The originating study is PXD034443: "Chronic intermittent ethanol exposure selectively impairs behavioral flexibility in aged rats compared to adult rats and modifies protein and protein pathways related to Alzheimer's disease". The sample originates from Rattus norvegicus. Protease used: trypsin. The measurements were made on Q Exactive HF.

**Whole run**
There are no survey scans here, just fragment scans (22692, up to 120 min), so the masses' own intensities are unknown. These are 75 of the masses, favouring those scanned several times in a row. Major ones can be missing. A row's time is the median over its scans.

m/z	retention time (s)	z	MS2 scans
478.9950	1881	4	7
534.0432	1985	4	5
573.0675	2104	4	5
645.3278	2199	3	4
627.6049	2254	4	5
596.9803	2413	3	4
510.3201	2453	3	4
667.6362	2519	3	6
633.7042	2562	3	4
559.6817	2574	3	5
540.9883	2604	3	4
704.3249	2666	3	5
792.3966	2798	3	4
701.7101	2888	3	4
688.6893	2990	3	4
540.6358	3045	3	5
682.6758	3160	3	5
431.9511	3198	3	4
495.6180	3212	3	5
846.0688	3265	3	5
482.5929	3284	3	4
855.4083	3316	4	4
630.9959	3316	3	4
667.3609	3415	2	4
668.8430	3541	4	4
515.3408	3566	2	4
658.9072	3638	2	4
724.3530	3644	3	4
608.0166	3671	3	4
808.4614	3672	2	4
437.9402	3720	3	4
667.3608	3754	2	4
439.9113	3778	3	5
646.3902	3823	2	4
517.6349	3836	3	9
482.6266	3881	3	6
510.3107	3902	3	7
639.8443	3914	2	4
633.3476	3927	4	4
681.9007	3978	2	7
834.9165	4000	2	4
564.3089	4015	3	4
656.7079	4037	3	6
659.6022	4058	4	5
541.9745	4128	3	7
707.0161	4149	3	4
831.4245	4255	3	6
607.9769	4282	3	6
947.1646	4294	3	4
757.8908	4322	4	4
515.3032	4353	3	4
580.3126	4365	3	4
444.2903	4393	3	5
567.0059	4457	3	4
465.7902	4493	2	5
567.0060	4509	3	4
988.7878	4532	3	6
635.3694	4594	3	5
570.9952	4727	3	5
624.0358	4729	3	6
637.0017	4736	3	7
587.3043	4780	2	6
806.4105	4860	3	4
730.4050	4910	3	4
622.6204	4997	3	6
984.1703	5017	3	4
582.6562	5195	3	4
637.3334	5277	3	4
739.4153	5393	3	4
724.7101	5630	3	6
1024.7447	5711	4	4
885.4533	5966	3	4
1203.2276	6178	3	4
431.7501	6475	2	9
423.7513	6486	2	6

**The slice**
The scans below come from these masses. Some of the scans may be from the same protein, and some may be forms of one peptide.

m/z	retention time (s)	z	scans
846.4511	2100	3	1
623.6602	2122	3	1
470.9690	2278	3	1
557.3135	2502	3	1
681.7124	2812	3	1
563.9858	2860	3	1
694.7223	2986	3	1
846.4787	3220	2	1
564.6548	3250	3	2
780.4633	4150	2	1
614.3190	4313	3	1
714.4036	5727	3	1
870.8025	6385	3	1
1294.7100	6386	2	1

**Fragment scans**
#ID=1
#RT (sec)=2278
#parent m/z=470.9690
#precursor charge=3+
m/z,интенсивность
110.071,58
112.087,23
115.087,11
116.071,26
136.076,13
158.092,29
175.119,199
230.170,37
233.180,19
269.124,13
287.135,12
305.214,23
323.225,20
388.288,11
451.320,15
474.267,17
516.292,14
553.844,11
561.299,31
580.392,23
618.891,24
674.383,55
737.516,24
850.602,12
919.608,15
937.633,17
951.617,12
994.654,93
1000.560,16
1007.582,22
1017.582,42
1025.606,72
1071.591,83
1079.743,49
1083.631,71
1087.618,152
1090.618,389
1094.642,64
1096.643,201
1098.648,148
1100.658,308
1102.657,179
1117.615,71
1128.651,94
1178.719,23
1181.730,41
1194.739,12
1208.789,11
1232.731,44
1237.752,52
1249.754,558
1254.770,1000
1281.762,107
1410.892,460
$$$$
Candidate: (tmtpro)-K(tmtpro)LSGLER
Confidence: weak
Alternative assignments: (tmtpro)-K(tmtpro)LSGIER (very weak)
I/L variants: identical fragment masses.
Source protein: Spectrin beta chain (LOC314251, A6HCB4)
Fragment assignments (top candidate): 112.087 is Imm-R-NH3, 158.092 is y1-NH3, 175.119 is y1, 287.135 is y2-NH3, 305.214 is tag ion, 474.267 is y4, 561.299 is y5, 618.891 is b6^2, 674.383 is y6, 737.516 is b1, 850.602 is b2, 937.633 is b3, 994.654 is b4, 1410.892 is precursor

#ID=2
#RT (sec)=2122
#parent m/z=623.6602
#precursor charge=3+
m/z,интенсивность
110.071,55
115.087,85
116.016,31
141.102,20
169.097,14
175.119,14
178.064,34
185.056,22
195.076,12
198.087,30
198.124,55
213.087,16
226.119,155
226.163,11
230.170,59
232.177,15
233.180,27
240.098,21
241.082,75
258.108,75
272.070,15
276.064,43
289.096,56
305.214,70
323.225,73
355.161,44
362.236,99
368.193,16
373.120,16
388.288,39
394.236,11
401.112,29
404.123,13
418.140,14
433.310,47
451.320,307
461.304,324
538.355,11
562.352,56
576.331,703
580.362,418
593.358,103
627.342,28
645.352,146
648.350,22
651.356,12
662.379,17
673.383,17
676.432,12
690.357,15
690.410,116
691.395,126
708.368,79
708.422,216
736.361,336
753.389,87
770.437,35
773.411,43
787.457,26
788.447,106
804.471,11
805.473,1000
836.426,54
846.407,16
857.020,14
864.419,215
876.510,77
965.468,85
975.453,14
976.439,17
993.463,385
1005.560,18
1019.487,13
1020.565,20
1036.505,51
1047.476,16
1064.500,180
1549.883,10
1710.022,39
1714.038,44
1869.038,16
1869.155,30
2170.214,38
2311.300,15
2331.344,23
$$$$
Candidate: (tmtpro)-GVDC(cam)QEAPQEK(tmtpro)
Confidence: very strong
Source protein: Transcriptional regulator ATRX (Atrx, A0A8I6GFB1)
Fragment assignments: 141.102 is internal-AP-CO, 169.097 is internal-AP, 198.124 is internal-PQ-CO, 226.119 is internal-PQ, 226.163 is y1^2, 240.098 is internal-QE-H2O, 258.108 is internal-QE, 276.064 is internal-DC(cam), 289.096 is internal-C(cam)Q, 305.214 is tag ion, 355.161 is internal-PQE, 362.236 is b1, 394.236 is y4-H2O^2, 404.123 is internal-DC(cam)Q, 418.140 is internal-C(cam)QE, 433.310 is a2, 451.320 is y1, 461.304 is b2, 562.352 is y2-H2O, 576.331 is b3, 580.362 is y2, 690.410 is y3-H2O, 691.395 is y3-NH3, 708.368 is a4, 708.422 is y3, 736.361 is b4, 787.457 is y4-H2O, 788.447 is y4-NH3, 805.473 is y4, 836.426 is a5, 846.407 is b5-H2O, 864.419 is b5, 876.510 is y5, 965.468 is a6, 975.453 is b6-H2O, 976.439 is b6-NH3, 993.463 is b6, 1005.560 is y6, 1036.505 is a7, 1047.476 is b7-NH3, 1064.500 is b7

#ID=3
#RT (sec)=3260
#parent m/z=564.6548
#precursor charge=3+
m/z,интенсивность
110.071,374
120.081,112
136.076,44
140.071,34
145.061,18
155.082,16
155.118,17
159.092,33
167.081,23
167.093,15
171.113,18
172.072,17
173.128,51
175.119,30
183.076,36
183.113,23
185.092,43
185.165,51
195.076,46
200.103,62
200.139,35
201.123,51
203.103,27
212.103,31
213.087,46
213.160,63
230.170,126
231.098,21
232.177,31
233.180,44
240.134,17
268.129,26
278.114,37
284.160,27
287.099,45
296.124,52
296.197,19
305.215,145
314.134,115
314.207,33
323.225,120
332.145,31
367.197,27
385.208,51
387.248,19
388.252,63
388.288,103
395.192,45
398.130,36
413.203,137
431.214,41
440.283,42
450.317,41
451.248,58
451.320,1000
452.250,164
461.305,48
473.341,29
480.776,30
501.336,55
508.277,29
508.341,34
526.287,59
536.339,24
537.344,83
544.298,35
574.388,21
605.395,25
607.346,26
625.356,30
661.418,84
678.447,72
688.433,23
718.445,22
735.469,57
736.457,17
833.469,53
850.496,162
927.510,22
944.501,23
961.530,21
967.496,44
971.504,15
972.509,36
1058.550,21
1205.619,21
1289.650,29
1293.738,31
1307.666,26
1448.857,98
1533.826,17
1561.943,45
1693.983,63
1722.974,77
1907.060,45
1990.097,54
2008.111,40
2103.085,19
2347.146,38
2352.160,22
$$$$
Candidate: ETTVLVAQDGNIK(tmtpro)
Confidence: very strong
Source protein: Versican core protein (Vcan, D4A8Y6)
Fragment assignments: 203.103 is a2, 213.087 is b2-H2O, 231.098 is b2, 287.099 is internal-DGN, 296.197 is internal-TVL-H2O, 305.215 is tag ion, 314.134 is b3-H2O, 314.207 is internal-TVL, 332.145 is b3, 413.203 is b4-H2O, 431.214 is b4, 451.320 is y1, 480.776 is y6-H2O^2, 526.287 is b5-H2O, 544.298 is b5, 625.356 is b6-H2O, 661.418 is y3-NH3, 678.447 is y3, 718.445 is y4-NH3, 735.469 is y4, 833.469 is y5-NH3, 850.496 is y5, 961.530 is y6-NH3

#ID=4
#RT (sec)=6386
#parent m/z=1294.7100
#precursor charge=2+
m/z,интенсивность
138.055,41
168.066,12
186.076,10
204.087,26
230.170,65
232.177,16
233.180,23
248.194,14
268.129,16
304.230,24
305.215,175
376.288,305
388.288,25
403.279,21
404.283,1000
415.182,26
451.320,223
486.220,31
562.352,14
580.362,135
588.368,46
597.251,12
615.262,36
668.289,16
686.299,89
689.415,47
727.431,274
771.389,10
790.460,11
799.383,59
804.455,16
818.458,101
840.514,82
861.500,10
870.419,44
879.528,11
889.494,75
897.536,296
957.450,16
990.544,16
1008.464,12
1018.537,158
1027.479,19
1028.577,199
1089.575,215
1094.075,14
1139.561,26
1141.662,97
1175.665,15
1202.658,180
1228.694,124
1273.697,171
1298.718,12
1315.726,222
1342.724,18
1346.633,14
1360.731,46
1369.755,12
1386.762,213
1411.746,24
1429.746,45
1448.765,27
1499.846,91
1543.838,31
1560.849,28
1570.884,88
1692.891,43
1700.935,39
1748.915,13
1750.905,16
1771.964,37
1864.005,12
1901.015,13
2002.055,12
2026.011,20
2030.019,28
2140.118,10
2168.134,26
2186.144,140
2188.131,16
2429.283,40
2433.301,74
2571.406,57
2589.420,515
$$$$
Candidate: (tmtpro)-VPSTEAEALASSLMGLFEK(tmtpro)
Confidence: very strong
Source protein: Rab GDP dissociation inhibitor beta (Gdi2, P50399)
Fragment assignments: 305.215 is tag ion, 376.288 is a1, 404.283 is b1, 415.182 is internal-PSTE, 451.320 is y1, 486.220 is internal-PSTEA, 562.352 is y2-H2O, 580.362 is y2, 588.368 is b3, 615.262 is internal-PSTEAE, 689.415 is b4, 727.431 is y3, 790.460 is a5, 818.458 is b5, 840.514 is y4, 861.500 is a6, 879.528 is y5-H2O, 889.494 is b6, 897.536 is y5, 990.544 is a7, 1018.537 is b7, 1028.577 is y6, 1089.575 is b8, 1141.662 is y7, 1202.658 is b9, 1228.694 is y8, 1273.697 is b10, 1315.726 is y9, 1342.724 is b11-H2O, 1360.731 is b11, 1386.762 is y10, 1429.746 is b12-H2O, 1499.846 is y11, 1560.849 is b13, 1570.884 is y12, 1748.915 is b15

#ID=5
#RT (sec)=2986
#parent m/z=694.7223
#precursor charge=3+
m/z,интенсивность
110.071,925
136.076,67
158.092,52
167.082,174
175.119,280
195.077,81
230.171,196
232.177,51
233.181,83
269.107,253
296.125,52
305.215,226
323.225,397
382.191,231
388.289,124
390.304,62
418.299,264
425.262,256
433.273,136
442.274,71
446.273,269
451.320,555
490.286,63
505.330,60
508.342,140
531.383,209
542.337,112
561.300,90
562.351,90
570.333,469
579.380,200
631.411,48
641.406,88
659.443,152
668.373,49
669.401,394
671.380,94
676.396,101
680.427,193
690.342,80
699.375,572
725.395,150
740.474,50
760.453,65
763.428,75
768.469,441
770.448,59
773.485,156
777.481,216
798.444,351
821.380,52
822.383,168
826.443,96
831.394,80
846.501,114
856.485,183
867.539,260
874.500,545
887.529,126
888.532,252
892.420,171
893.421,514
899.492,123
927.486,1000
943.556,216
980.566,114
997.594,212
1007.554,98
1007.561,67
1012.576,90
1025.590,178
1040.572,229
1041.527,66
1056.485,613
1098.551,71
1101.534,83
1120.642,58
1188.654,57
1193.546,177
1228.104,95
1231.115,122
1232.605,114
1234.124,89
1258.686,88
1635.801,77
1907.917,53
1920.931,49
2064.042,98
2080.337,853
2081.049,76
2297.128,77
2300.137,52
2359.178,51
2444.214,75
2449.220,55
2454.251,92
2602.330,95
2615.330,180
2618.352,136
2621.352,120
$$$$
Candidate: (tmtpro)-HQVVVISGMTGC(cam)GK(tmtpro) picked at isotope +1
Confidence: very strong
Source protein: RNA helicase (Dhx57, A0A0G2JZH9)
Fragment assignments: 110.071 is Imm-H, 305.215 is tag ion, 442.274 is b1, 451.320 is y1, 508.342 is y2, 542.337 is a2, 570.333 is b2, 641.406 is a3, 668.373 is y3, 669.401 is b3, 725.395 is y4, 740.474 is a4, 768.469 is b4, 826.443 is y5, 867.539 is b5, 1101.534 is y8

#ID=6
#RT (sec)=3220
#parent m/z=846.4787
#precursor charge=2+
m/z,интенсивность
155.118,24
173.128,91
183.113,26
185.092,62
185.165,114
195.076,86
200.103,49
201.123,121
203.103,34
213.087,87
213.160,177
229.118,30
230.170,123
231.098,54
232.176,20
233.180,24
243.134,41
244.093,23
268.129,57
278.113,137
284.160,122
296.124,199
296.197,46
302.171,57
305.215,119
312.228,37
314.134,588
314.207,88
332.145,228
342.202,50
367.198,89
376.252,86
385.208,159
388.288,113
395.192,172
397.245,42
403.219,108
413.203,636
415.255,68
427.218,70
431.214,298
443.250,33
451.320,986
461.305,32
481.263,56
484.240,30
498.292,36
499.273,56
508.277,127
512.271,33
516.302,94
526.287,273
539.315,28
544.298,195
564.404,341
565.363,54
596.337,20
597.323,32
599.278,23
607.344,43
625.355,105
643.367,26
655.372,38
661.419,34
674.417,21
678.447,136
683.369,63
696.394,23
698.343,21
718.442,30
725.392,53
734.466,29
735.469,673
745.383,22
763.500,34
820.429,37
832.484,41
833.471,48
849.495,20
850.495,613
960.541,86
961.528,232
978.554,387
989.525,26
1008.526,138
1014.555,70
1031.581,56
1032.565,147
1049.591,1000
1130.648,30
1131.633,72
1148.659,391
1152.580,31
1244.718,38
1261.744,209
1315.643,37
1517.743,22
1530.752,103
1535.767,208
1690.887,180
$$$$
Same neutral mass as scan 3, at another charge. Recurring here: that scan's b2, b3, b4, b5, y1, y3, y4 and y5.
Candidate: ETTVLVAQDGNIK(tmtpro)
Confidence: very strong
Source protein: Versican core protein (Vcan, D4A8Y6)
Fragment assignments: 173.128 is internal-TV-CO, 183.113 is internal-TV-H2O, 185.165 is internal-VL-CO, 200.103 is internal-AQ, 201.123 is internal-TV, 203.103 is a2, 213.087 is b2-H2O, 213.160 is internal-VL, 231.098 is b2, 244.093 is internal-QD, 284.160 is internal-TTV-H2O, 296.197 is internal-TVL-H2O, 302.171 is internal-TTV, 305.215 is tag ion, 312.228 is internal-VLV, 314.134 is b3-H2O, 314.207 is internal-TVL, 332.145 is b3, 403.219 is a4, 413.203 is b4-H2O, 415.255 is internal-TTVL, 431.214 is b4, 451.320 is y1, 481.263 is y6-NH3^2, 516.302 is a5, 526.287 is b5-H2O, 544.298 is b5, 564.404 is y2, 625.355 is b6-H2O, 643.367 is b6, 661.419 is y3-NH3, 678.447 is y3, 696.394 is b7-H2O, 718.442 is y4-NH3, 735.469 is y4, 832.484 is y5-H2O, 833.471 is y5-NH3, 850.495 is y5, 960.541 is y6-H2O, 961.528 is y6-NH3, 978.554 is y6, 1031.581 is y7-H2O, 1032.565 is y7-NH3, 1049.591 is y7, 1130.648 is y8-H2O, 1131.633 is y8-NH3, 1148.659 is y8, 1244.718 is y9-NH3, 1261.744 is y9

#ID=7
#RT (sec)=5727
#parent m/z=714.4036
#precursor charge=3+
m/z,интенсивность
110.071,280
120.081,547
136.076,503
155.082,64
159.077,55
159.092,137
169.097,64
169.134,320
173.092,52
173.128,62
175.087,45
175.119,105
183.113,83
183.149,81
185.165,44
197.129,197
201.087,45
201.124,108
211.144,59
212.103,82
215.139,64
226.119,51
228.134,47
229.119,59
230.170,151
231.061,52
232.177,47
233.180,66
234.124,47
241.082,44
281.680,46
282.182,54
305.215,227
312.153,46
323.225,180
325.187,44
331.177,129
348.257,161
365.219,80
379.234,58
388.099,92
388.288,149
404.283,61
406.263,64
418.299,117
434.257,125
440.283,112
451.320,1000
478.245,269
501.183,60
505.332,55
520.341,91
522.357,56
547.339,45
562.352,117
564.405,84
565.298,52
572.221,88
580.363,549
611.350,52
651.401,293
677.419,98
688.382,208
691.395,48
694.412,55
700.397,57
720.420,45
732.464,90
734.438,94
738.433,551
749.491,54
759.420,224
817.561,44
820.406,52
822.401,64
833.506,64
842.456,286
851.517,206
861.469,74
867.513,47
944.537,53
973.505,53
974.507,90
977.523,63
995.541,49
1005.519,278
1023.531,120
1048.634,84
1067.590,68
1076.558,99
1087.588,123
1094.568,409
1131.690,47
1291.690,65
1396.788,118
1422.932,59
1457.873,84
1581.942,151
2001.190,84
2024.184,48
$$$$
Candidate: no confident match

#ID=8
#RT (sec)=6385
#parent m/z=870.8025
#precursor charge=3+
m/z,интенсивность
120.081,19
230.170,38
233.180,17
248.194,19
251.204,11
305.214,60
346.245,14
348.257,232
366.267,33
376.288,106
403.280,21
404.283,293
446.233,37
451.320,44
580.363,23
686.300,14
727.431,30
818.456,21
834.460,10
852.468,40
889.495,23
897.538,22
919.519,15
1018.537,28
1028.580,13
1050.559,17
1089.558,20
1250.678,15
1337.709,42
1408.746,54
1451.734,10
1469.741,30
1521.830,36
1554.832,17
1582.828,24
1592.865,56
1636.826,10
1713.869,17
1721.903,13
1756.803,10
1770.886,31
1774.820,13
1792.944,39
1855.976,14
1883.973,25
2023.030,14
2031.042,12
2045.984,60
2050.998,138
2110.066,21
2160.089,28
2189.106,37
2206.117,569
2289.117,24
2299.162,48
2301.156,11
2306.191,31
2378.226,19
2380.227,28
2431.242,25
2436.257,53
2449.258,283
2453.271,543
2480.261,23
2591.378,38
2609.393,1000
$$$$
Candidate: unassigned

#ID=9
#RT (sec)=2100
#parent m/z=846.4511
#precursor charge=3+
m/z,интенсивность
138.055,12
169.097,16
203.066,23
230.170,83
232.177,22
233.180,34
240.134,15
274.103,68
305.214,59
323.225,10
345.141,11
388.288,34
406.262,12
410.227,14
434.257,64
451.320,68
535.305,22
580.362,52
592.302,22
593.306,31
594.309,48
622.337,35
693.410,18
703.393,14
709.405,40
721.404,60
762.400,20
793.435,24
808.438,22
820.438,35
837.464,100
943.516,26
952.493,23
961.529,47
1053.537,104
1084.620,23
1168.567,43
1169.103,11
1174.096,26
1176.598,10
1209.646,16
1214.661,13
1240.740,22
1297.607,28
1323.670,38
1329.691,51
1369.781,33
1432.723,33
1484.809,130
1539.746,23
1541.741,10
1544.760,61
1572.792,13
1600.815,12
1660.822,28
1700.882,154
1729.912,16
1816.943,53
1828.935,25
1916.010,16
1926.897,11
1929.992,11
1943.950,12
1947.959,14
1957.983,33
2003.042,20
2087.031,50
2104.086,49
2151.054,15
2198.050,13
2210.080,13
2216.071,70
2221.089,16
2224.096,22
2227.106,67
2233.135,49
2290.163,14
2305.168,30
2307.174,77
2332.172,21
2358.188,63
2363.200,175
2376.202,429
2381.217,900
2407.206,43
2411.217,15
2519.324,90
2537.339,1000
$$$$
Candidate: (tmtpro)-ETSVSK(tmtpro)EDTDQEEK(tmtpro)
Confidence: very strong
Source protein: PC4 and SFRS1-interacting protein (Psip1, Q812D1)
Fragment assignments: 305.214 is tag ion, 345.141 is internal-TDQ, 406.262 is a1, 410.227 is y4-H2O^2, 434.257 is b1, 451.320 is y1, 535.305 is b2, 580.362 is y2, 622.337 is b3, 693.410 is a4, 703.393 is b4-H2O, 709.405 is y3, 721.404 is b4, 793.435 is b9^2, 808.438 is b5, 820.438 is y4-NH3, 837.464 is y4, 952.493 is y5, 1053.537 is y6, 1168.567 is y7, 1240.740 is b6, 1297.607 is y8, 1369.781 is b7, 1484.809 is b8, 1700.882 is b10, 1729.912 is y9, 1816.943 is y10, 1828.935 is b11, 1916.010 is y11, 1929.992 is a12, 1957.983 is b12, 2003.042 is y12, 2087.031 is b13, 2104.086 is y13, 2537.339 is precursor

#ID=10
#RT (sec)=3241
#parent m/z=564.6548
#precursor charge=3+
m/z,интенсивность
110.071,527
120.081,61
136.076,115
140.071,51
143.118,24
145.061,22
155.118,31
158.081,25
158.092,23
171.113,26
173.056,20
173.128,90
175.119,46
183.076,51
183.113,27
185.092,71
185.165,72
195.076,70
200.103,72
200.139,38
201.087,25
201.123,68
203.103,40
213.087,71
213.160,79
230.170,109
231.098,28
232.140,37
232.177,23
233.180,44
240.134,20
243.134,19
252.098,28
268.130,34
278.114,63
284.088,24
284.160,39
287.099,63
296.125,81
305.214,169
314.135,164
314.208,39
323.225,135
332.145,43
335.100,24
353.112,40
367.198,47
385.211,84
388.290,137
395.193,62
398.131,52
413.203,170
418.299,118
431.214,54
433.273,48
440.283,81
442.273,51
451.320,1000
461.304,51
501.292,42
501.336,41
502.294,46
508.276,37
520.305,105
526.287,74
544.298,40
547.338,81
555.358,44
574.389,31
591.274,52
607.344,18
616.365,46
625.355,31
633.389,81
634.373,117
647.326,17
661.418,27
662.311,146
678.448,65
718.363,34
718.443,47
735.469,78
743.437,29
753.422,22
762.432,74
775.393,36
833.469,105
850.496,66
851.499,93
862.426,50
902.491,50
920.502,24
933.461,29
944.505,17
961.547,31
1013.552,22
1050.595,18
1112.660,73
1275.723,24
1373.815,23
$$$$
The same precursor as scan 3 and at about the same time. Shared peaks include that scan's b2, b3, b4, b5, y1, y3, y4 and y5.
Candidate: ETTVLVAQDGNIK(tmtpro)
Confidence: very strong
Source protein: Versican core protein (Vcan, D4A8Y6)
Fragment assignments: 203.103 is a2, 213.087 is b2-H2O, 231.098 is b2, 287.099 is internal-DGN, 305.214 is tag ion, 314.135 is b3-H2O, 314.208 is internal-TVL, 332.145 is b3, 413.203 is b4-H2O, 431.214 is b4, 451.320 is y1, 526.287 is b5-H2O, 544.298 is b5, 625.355 is b6-H2O, 661.418 is y3-NH3, 678.448 is y3, 718.443 is y4-NH3, 735.469 is y4, 833.469 is y5-NH3, 850.496 is y5

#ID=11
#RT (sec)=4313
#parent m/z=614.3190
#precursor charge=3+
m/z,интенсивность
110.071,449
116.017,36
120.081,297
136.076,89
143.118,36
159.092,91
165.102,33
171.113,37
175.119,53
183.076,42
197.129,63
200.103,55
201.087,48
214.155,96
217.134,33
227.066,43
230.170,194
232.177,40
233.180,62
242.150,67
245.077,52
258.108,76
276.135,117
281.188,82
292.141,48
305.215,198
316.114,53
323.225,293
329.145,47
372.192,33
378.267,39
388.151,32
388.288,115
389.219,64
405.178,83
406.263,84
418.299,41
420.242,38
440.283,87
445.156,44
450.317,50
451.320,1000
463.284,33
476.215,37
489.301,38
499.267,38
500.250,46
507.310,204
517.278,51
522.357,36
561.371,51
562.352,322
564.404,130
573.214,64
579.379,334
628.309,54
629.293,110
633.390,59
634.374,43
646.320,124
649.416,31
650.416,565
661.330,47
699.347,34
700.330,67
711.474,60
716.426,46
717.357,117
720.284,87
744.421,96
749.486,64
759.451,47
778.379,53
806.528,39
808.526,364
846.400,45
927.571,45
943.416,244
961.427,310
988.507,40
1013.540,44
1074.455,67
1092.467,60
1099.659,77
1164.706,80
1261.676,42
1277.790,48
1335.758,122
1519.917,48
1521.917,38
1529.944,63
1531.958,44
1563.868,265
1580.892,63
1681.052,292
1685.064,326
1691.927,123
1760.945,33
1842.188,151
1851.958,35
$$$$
Candidate: QIFQEAEDMVAQK(tmtpro)
Confidence: very strong
Source protein: Spectrin beta chain (LOC314251, A6HCB4)
Fragment assignments: 120.081 is Imm-F, 214.155 is a2, 242.150 is b2, 305.215 is tag ion, 316.114 is internal-AED, 329.145 is internal-QEA, 372.192 is b3-NH3, 389.219 is b3, 405.178 is internal-FQE, 445.156 is internal-EAED, 451.320 is y1, 476.215 is internal-FQEA, 499.267 is b4-H2O, 500.250 is b4-NH3, 517.278 is b4, 561.371 is y2-H2O, 562.352 is y2-NH3, 579.379 is y2, 628.309 is b5-H2O, 629.293 is b5-NH3, 633.390 is y3-NH3, 646.320 is b5, 650.416 is y3, 699.347 is b6-H2O, 700.330 is b6-NH3, 717.357 is b6, 749.486 is y4, 846.400 is b7, 943.416 is b8-H2O, 961.427 is b8, 1074.455 is b9-H2O, 1092.467 is b9

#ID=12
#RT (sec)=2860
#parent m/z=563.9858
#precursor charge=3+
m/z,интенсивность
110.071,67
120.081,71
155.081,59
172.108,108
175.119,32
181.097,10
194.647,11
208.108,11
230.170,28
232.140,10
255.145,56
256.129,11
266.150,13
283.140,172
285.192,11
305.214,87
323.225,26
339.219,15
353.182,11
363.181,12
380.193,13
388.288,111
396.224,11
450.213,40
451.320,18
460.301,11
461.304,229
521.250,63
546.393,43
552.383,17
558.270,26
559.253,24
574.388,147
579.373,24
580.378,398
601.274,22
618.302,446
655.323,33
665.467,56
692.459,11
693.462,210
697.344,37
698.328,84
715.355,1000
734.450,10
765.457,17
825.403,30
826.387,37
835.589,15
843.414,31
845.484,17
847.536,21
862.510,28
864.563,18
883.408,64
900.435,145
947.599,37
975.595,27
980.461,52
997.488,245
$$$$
Candidate: FK(tmtpro)LPGQPPASMGR
Confidence: very strong
Source protein: Rab GDP dissociation inhibitor beta (Gdi2, P50399)
Fragment assignments: 120.081 is Imm-F, 155.081 is internal-PG, 175.119 is y1, 232.140 is y2, 256.129 is internal-PAS, 266.150 is internal-PPA, 283.140 is internal-PGQ, 305.214 is tag ion, 353.182 is internal-PPAS, 363.181 is y3, 380.193 is internal-PGQP, 396.224 is internal-LPGQ, 450.213 is y4, 521.250 is y5, 546.393 is internal-K(tmtpro)L, 552.383 is a2, 580.378 is b2, 601.274 is y6-NH3, 618.302 is y6, 665.467 is a3, 693.462 is b3, 697.344 is y7-H2O, 698.328 is y7-NH3, 715.355 is y7, 825.403 is y8-H2O, 826.387 is y8-NH3, 843.414 is y8, 847.536 is b5, 883.408 is y9-NH3, 900.435 is y9, 947.599 is a6, 975.595 is b6, 980.461 is y10-NH3, 997.488 is y10

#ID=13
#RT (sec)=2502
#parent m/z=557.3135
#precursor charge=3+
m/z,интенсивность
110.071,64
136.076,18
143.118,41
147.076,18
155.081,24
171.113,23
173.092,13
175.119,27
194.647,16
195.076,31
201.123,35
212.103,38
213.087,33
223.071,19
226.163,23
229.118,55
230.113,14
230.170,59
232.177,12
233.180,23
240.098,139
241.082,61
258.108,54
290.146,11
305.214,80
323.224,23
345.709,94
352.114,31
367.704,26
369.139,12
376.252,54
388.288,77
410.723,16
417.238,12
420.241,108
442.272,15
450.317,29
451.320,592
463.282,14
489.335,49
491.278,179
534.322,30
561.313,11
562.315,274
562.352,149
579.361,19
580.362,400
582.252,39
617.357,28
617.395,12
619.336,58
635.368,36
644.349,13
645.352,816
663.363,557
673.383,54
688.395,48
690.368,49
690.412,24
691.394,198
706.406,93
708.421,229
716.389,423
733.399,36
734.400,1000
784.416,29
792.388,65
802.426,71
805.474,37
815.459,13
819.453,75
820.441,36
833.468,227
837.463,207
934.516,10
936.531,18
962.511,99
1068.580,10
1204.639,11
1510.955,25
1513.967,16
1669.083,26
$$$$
Candidate: (tmtpro)-DAATAVEQEK(tmtpro)
Confidence: very strong
Source protein: BAG cochaperone 2 (Bag2, A0ABK0LSR0)
Fragment assignments: 143.118 is internal-AV-CO, 155.081 is internal-AT-H2O, 171.113 is internal-AV, 173.092 is internal-AT, 201.123 is internal-VE-CO, 226.163 is y1^2, 229.118 is internal-VE, 230.113 is internal-EQ-CO, 240.098 is internal-EQ-H2O, 258.108 is internal-EQ, 305.214 is tag ion, 345.709 is y3-H2O^2, 410.723 is y4-NH3^2, 420.241 is b1, 451.320 is y1, 463.282 is a2, 491.278 is b2, 534.322 is a3, 562.315 is b3, 562.352 is y2-H2O, 580.362 is y2, 635.368 is a4, 645.352 is b4-H2O, 663.363 is b4, 690.412 is y3-H2O, 691.394 is y3-NH3, 706.406 is a5, 708.421 is y3, 716.389 is b5-H2O, 734.400 is b5, 805.474 is a6, 815.459 is b6-H2O, 819.453 is y4-H2O, 820.441 is y4-NH3, 833.468 is b6, 837.463 is y4, 934.516 is a7, 936.531 is y5, 962.511 is b7

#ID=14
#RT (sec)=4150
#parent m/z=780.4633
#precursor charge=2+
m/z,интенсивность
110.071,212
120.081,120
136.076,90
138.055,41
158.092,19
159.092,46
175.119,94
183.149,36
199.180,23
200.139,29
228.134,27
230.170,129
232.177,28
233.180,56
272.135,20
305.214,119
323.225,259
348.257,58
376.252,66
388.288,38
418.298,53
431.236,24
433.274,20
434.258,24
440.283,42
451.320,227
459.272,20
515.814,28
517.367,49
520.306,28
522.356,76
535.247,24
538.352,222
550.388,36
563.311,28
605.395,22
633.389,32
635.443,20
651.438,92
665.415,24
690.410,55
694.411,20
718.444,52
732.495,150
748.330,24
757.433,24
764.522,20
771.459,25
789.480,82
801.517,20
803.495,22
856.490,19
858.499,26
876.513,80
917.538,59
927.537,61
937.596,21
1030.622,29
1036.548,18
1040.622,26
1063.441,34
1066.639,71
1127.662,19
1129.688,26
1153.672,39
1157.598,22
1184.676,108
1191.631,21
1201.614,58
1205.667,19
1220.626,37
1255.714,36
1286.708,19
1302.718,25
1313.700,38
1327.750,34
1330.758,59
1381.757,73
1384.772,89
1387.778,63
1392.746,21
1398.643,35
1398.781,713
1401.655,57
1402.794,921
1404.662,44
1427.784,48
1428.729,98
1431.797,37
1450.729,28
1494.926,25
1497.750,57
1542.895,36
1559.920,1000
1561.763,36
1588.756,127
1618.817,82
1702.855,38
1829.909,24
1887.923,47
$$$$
Candidate: (tmtpro)-AGSLGINLVAANR
Confidence: strong
Source protein: Transcriptional regulator ATRX (Atrx, A0A8I6GFB1)
Fragment assignments: 158.092 is y1-NH3, 175.119 is y1, 272.135 is y2-NH3, 305.214 is tag ion, 348.257 is a1, 376.252 is b1, 431.236 is y4, 433.274 is b2, 520.306 is b3, 605.395 is a4, 633.389 is b4, 690.410 is b5, 757.433 is y7, 771.459 is precursor-H2O^2, 803.495 is b6, 917.538 is b7, 927.537 is y9, 1030.622 is b8, 1040.622 is y10, 1127.662 is y11, 1129.688 is b9, 1184.676 is y12, 1559.920 is precursor

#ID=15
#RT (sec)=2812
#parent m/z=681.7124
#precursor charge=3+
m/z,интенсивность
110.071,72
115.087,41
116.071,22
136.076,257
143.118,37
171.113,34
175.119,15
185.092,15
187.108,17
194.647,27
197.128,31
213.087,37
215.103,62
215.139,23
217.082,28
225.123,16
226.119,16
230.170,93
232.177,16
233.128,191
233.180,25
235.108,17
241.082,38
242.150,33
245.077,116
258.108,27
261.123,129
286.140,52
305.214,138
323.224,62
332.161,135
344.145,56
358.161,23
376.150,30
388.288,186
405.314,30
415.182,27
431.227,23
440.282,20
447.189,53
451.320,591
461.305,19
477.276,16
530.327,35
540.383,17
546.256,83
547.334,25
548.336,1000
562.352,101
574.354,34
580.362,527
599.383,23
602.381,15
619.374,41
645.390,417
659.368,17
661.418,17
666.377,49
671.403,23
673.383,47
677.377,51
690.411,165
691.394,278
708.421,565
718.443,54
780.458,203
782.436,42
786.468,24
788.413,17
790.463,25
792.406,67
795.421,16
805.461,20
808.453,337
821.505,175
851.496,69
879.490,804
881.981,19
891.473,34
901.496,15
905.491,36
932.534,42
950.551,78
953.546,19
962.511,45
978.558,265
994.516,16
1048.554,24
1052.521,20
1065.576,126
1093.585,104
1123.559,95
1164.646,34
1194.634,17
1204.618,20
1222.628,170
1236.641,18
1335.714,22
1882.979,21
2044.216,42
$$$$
Candidate: K(tmtpro)DPYAVDEIQEK(tmtpro)
Confidence: very strong
Source protein: Versican core protein (Vcan, D4A8Y6)
Fragment assignments: 136.076 is Imm-Y, 143.118 is internal-AV-CO, 171.113 is internal-AV, 185.092 is internal-DP-CO, 187.108 is internal-VD-CO, 213.087 is internal-DP, 215.103 is internal-VD, 217.082 is internal-DE-CO, 233.128 is internal-PY-CO, 235.108 is internal-YA, 242.150 is internal-IQ, 245.077 is internal-DE, 258.108 is internal-QE, 261.123 is internal-PY, 286.140 is internal-AVD, 305.214 is tag ion, 332.161 is internal-PYA, 344.145 is internal-VDE, 358.161 is internal-DEI, 376.150 is internal-DPY, 405.314 is a1, 415.182 is internal-AVDE, 431.227 is internal-PYAV, 447.189 is internal-DPYA, 451.320 is y1, 530.327 is b2-H2O, 546.256 is internal-PYAVD, 548.336 is b2, 562.352 is y2-H2O, 580.362 is y2, 645.390 is b3, 690.411 is y3-H2O, 691.394 is y3-NH3, 708.421 is y3, 780.458 is a4, 808.453 is b4, 821.505 is y4, 851.496 is a5, 879.490 is b5, 932.534 is y5-H2O, 950.551 is y5, 978.558 is b6, 1048.554 is y6-NH3, 1065.576 is y6, 1093.585 is b7, 1164.646 is y7, 1194.634 is a8, 1204.618 is b8-H2O, 1222.628 is b8, 1335.714 is b9

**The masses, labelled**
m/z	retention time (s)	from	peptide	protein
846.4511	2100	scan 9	(tmtpro)-ETSVSK(tmtpro)EDTDQEEK(tmtpro)	Psip1
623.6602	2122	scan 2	(tmtpro)-GVDC(cam)QEAPQEK(tmtpro)	Atrx
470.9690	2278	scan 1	(tmtpro)-K(tmtpro)LSGLER (I or L uncertain)	Spectrin beta chain (A6HCB4)
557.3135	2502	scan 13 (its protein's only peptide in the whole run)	(tmtpro)-DAATAVEQEK(tmtpro)	Bag2 (rests on one peptide)
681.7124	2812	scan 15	K(tmtpro)DPYAVDEIQEK(tmtpro)	Vcan
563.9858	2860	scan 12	FK(tmtpro)LPGQPPASMGR	Gdi2
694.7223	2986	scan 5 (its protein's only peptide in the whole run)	(tmtpro)-HQVVVISGMTGC(cam)GK(tmtpro) picked at isotope +1	Dhx57 (rests on one peptide)
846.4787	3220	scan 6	ETTVLVAQDGNIK(tmtpro)	Vcan
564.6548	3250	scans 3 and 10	ETTVLVAQDGNIK(tmtpro)	Vcan
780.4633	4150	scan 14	(tmtpro)-AGSLGINLVAANR	Atrx
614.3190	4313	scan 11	QIFQEAEDMVAQK(tmtpro)	Spectrin beta chain (A6HCB4)
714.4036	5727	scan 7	unassigned	-
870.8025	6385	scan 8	unassigned	-
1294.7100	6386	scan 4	(tmtpro)-VPSTEAEALASSLMGLFEK(tmtpro)	Gdi2

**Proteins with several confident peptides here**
- Scans 1 and 11: 2 peptides of Spectrin beta chain (LOC314251, A6HCB4). These scans cover residues 695-707 and 996-1002 of its 2347 residues.
- Scans 2 and 14: 2 peptides of Transcriptional regulator ATRX (Atrx, A0A8I6GFB1). These scans cover residues 594-604 and 2098-2110 of its 2471 residues.
- Scans 3, 6, 10 and 15: 2 peptides of Versican core protein (Vcan, D4A8Y6). These scans cover residues 80-92 and 697-708 of its 3357 residues.
- Scans 4 and 12: 2 peptides of Rab GDP dissociation inhibitor beta (Gdi2, P50399). These scans cover residues 56-68 and 119-137 of its 445 residues.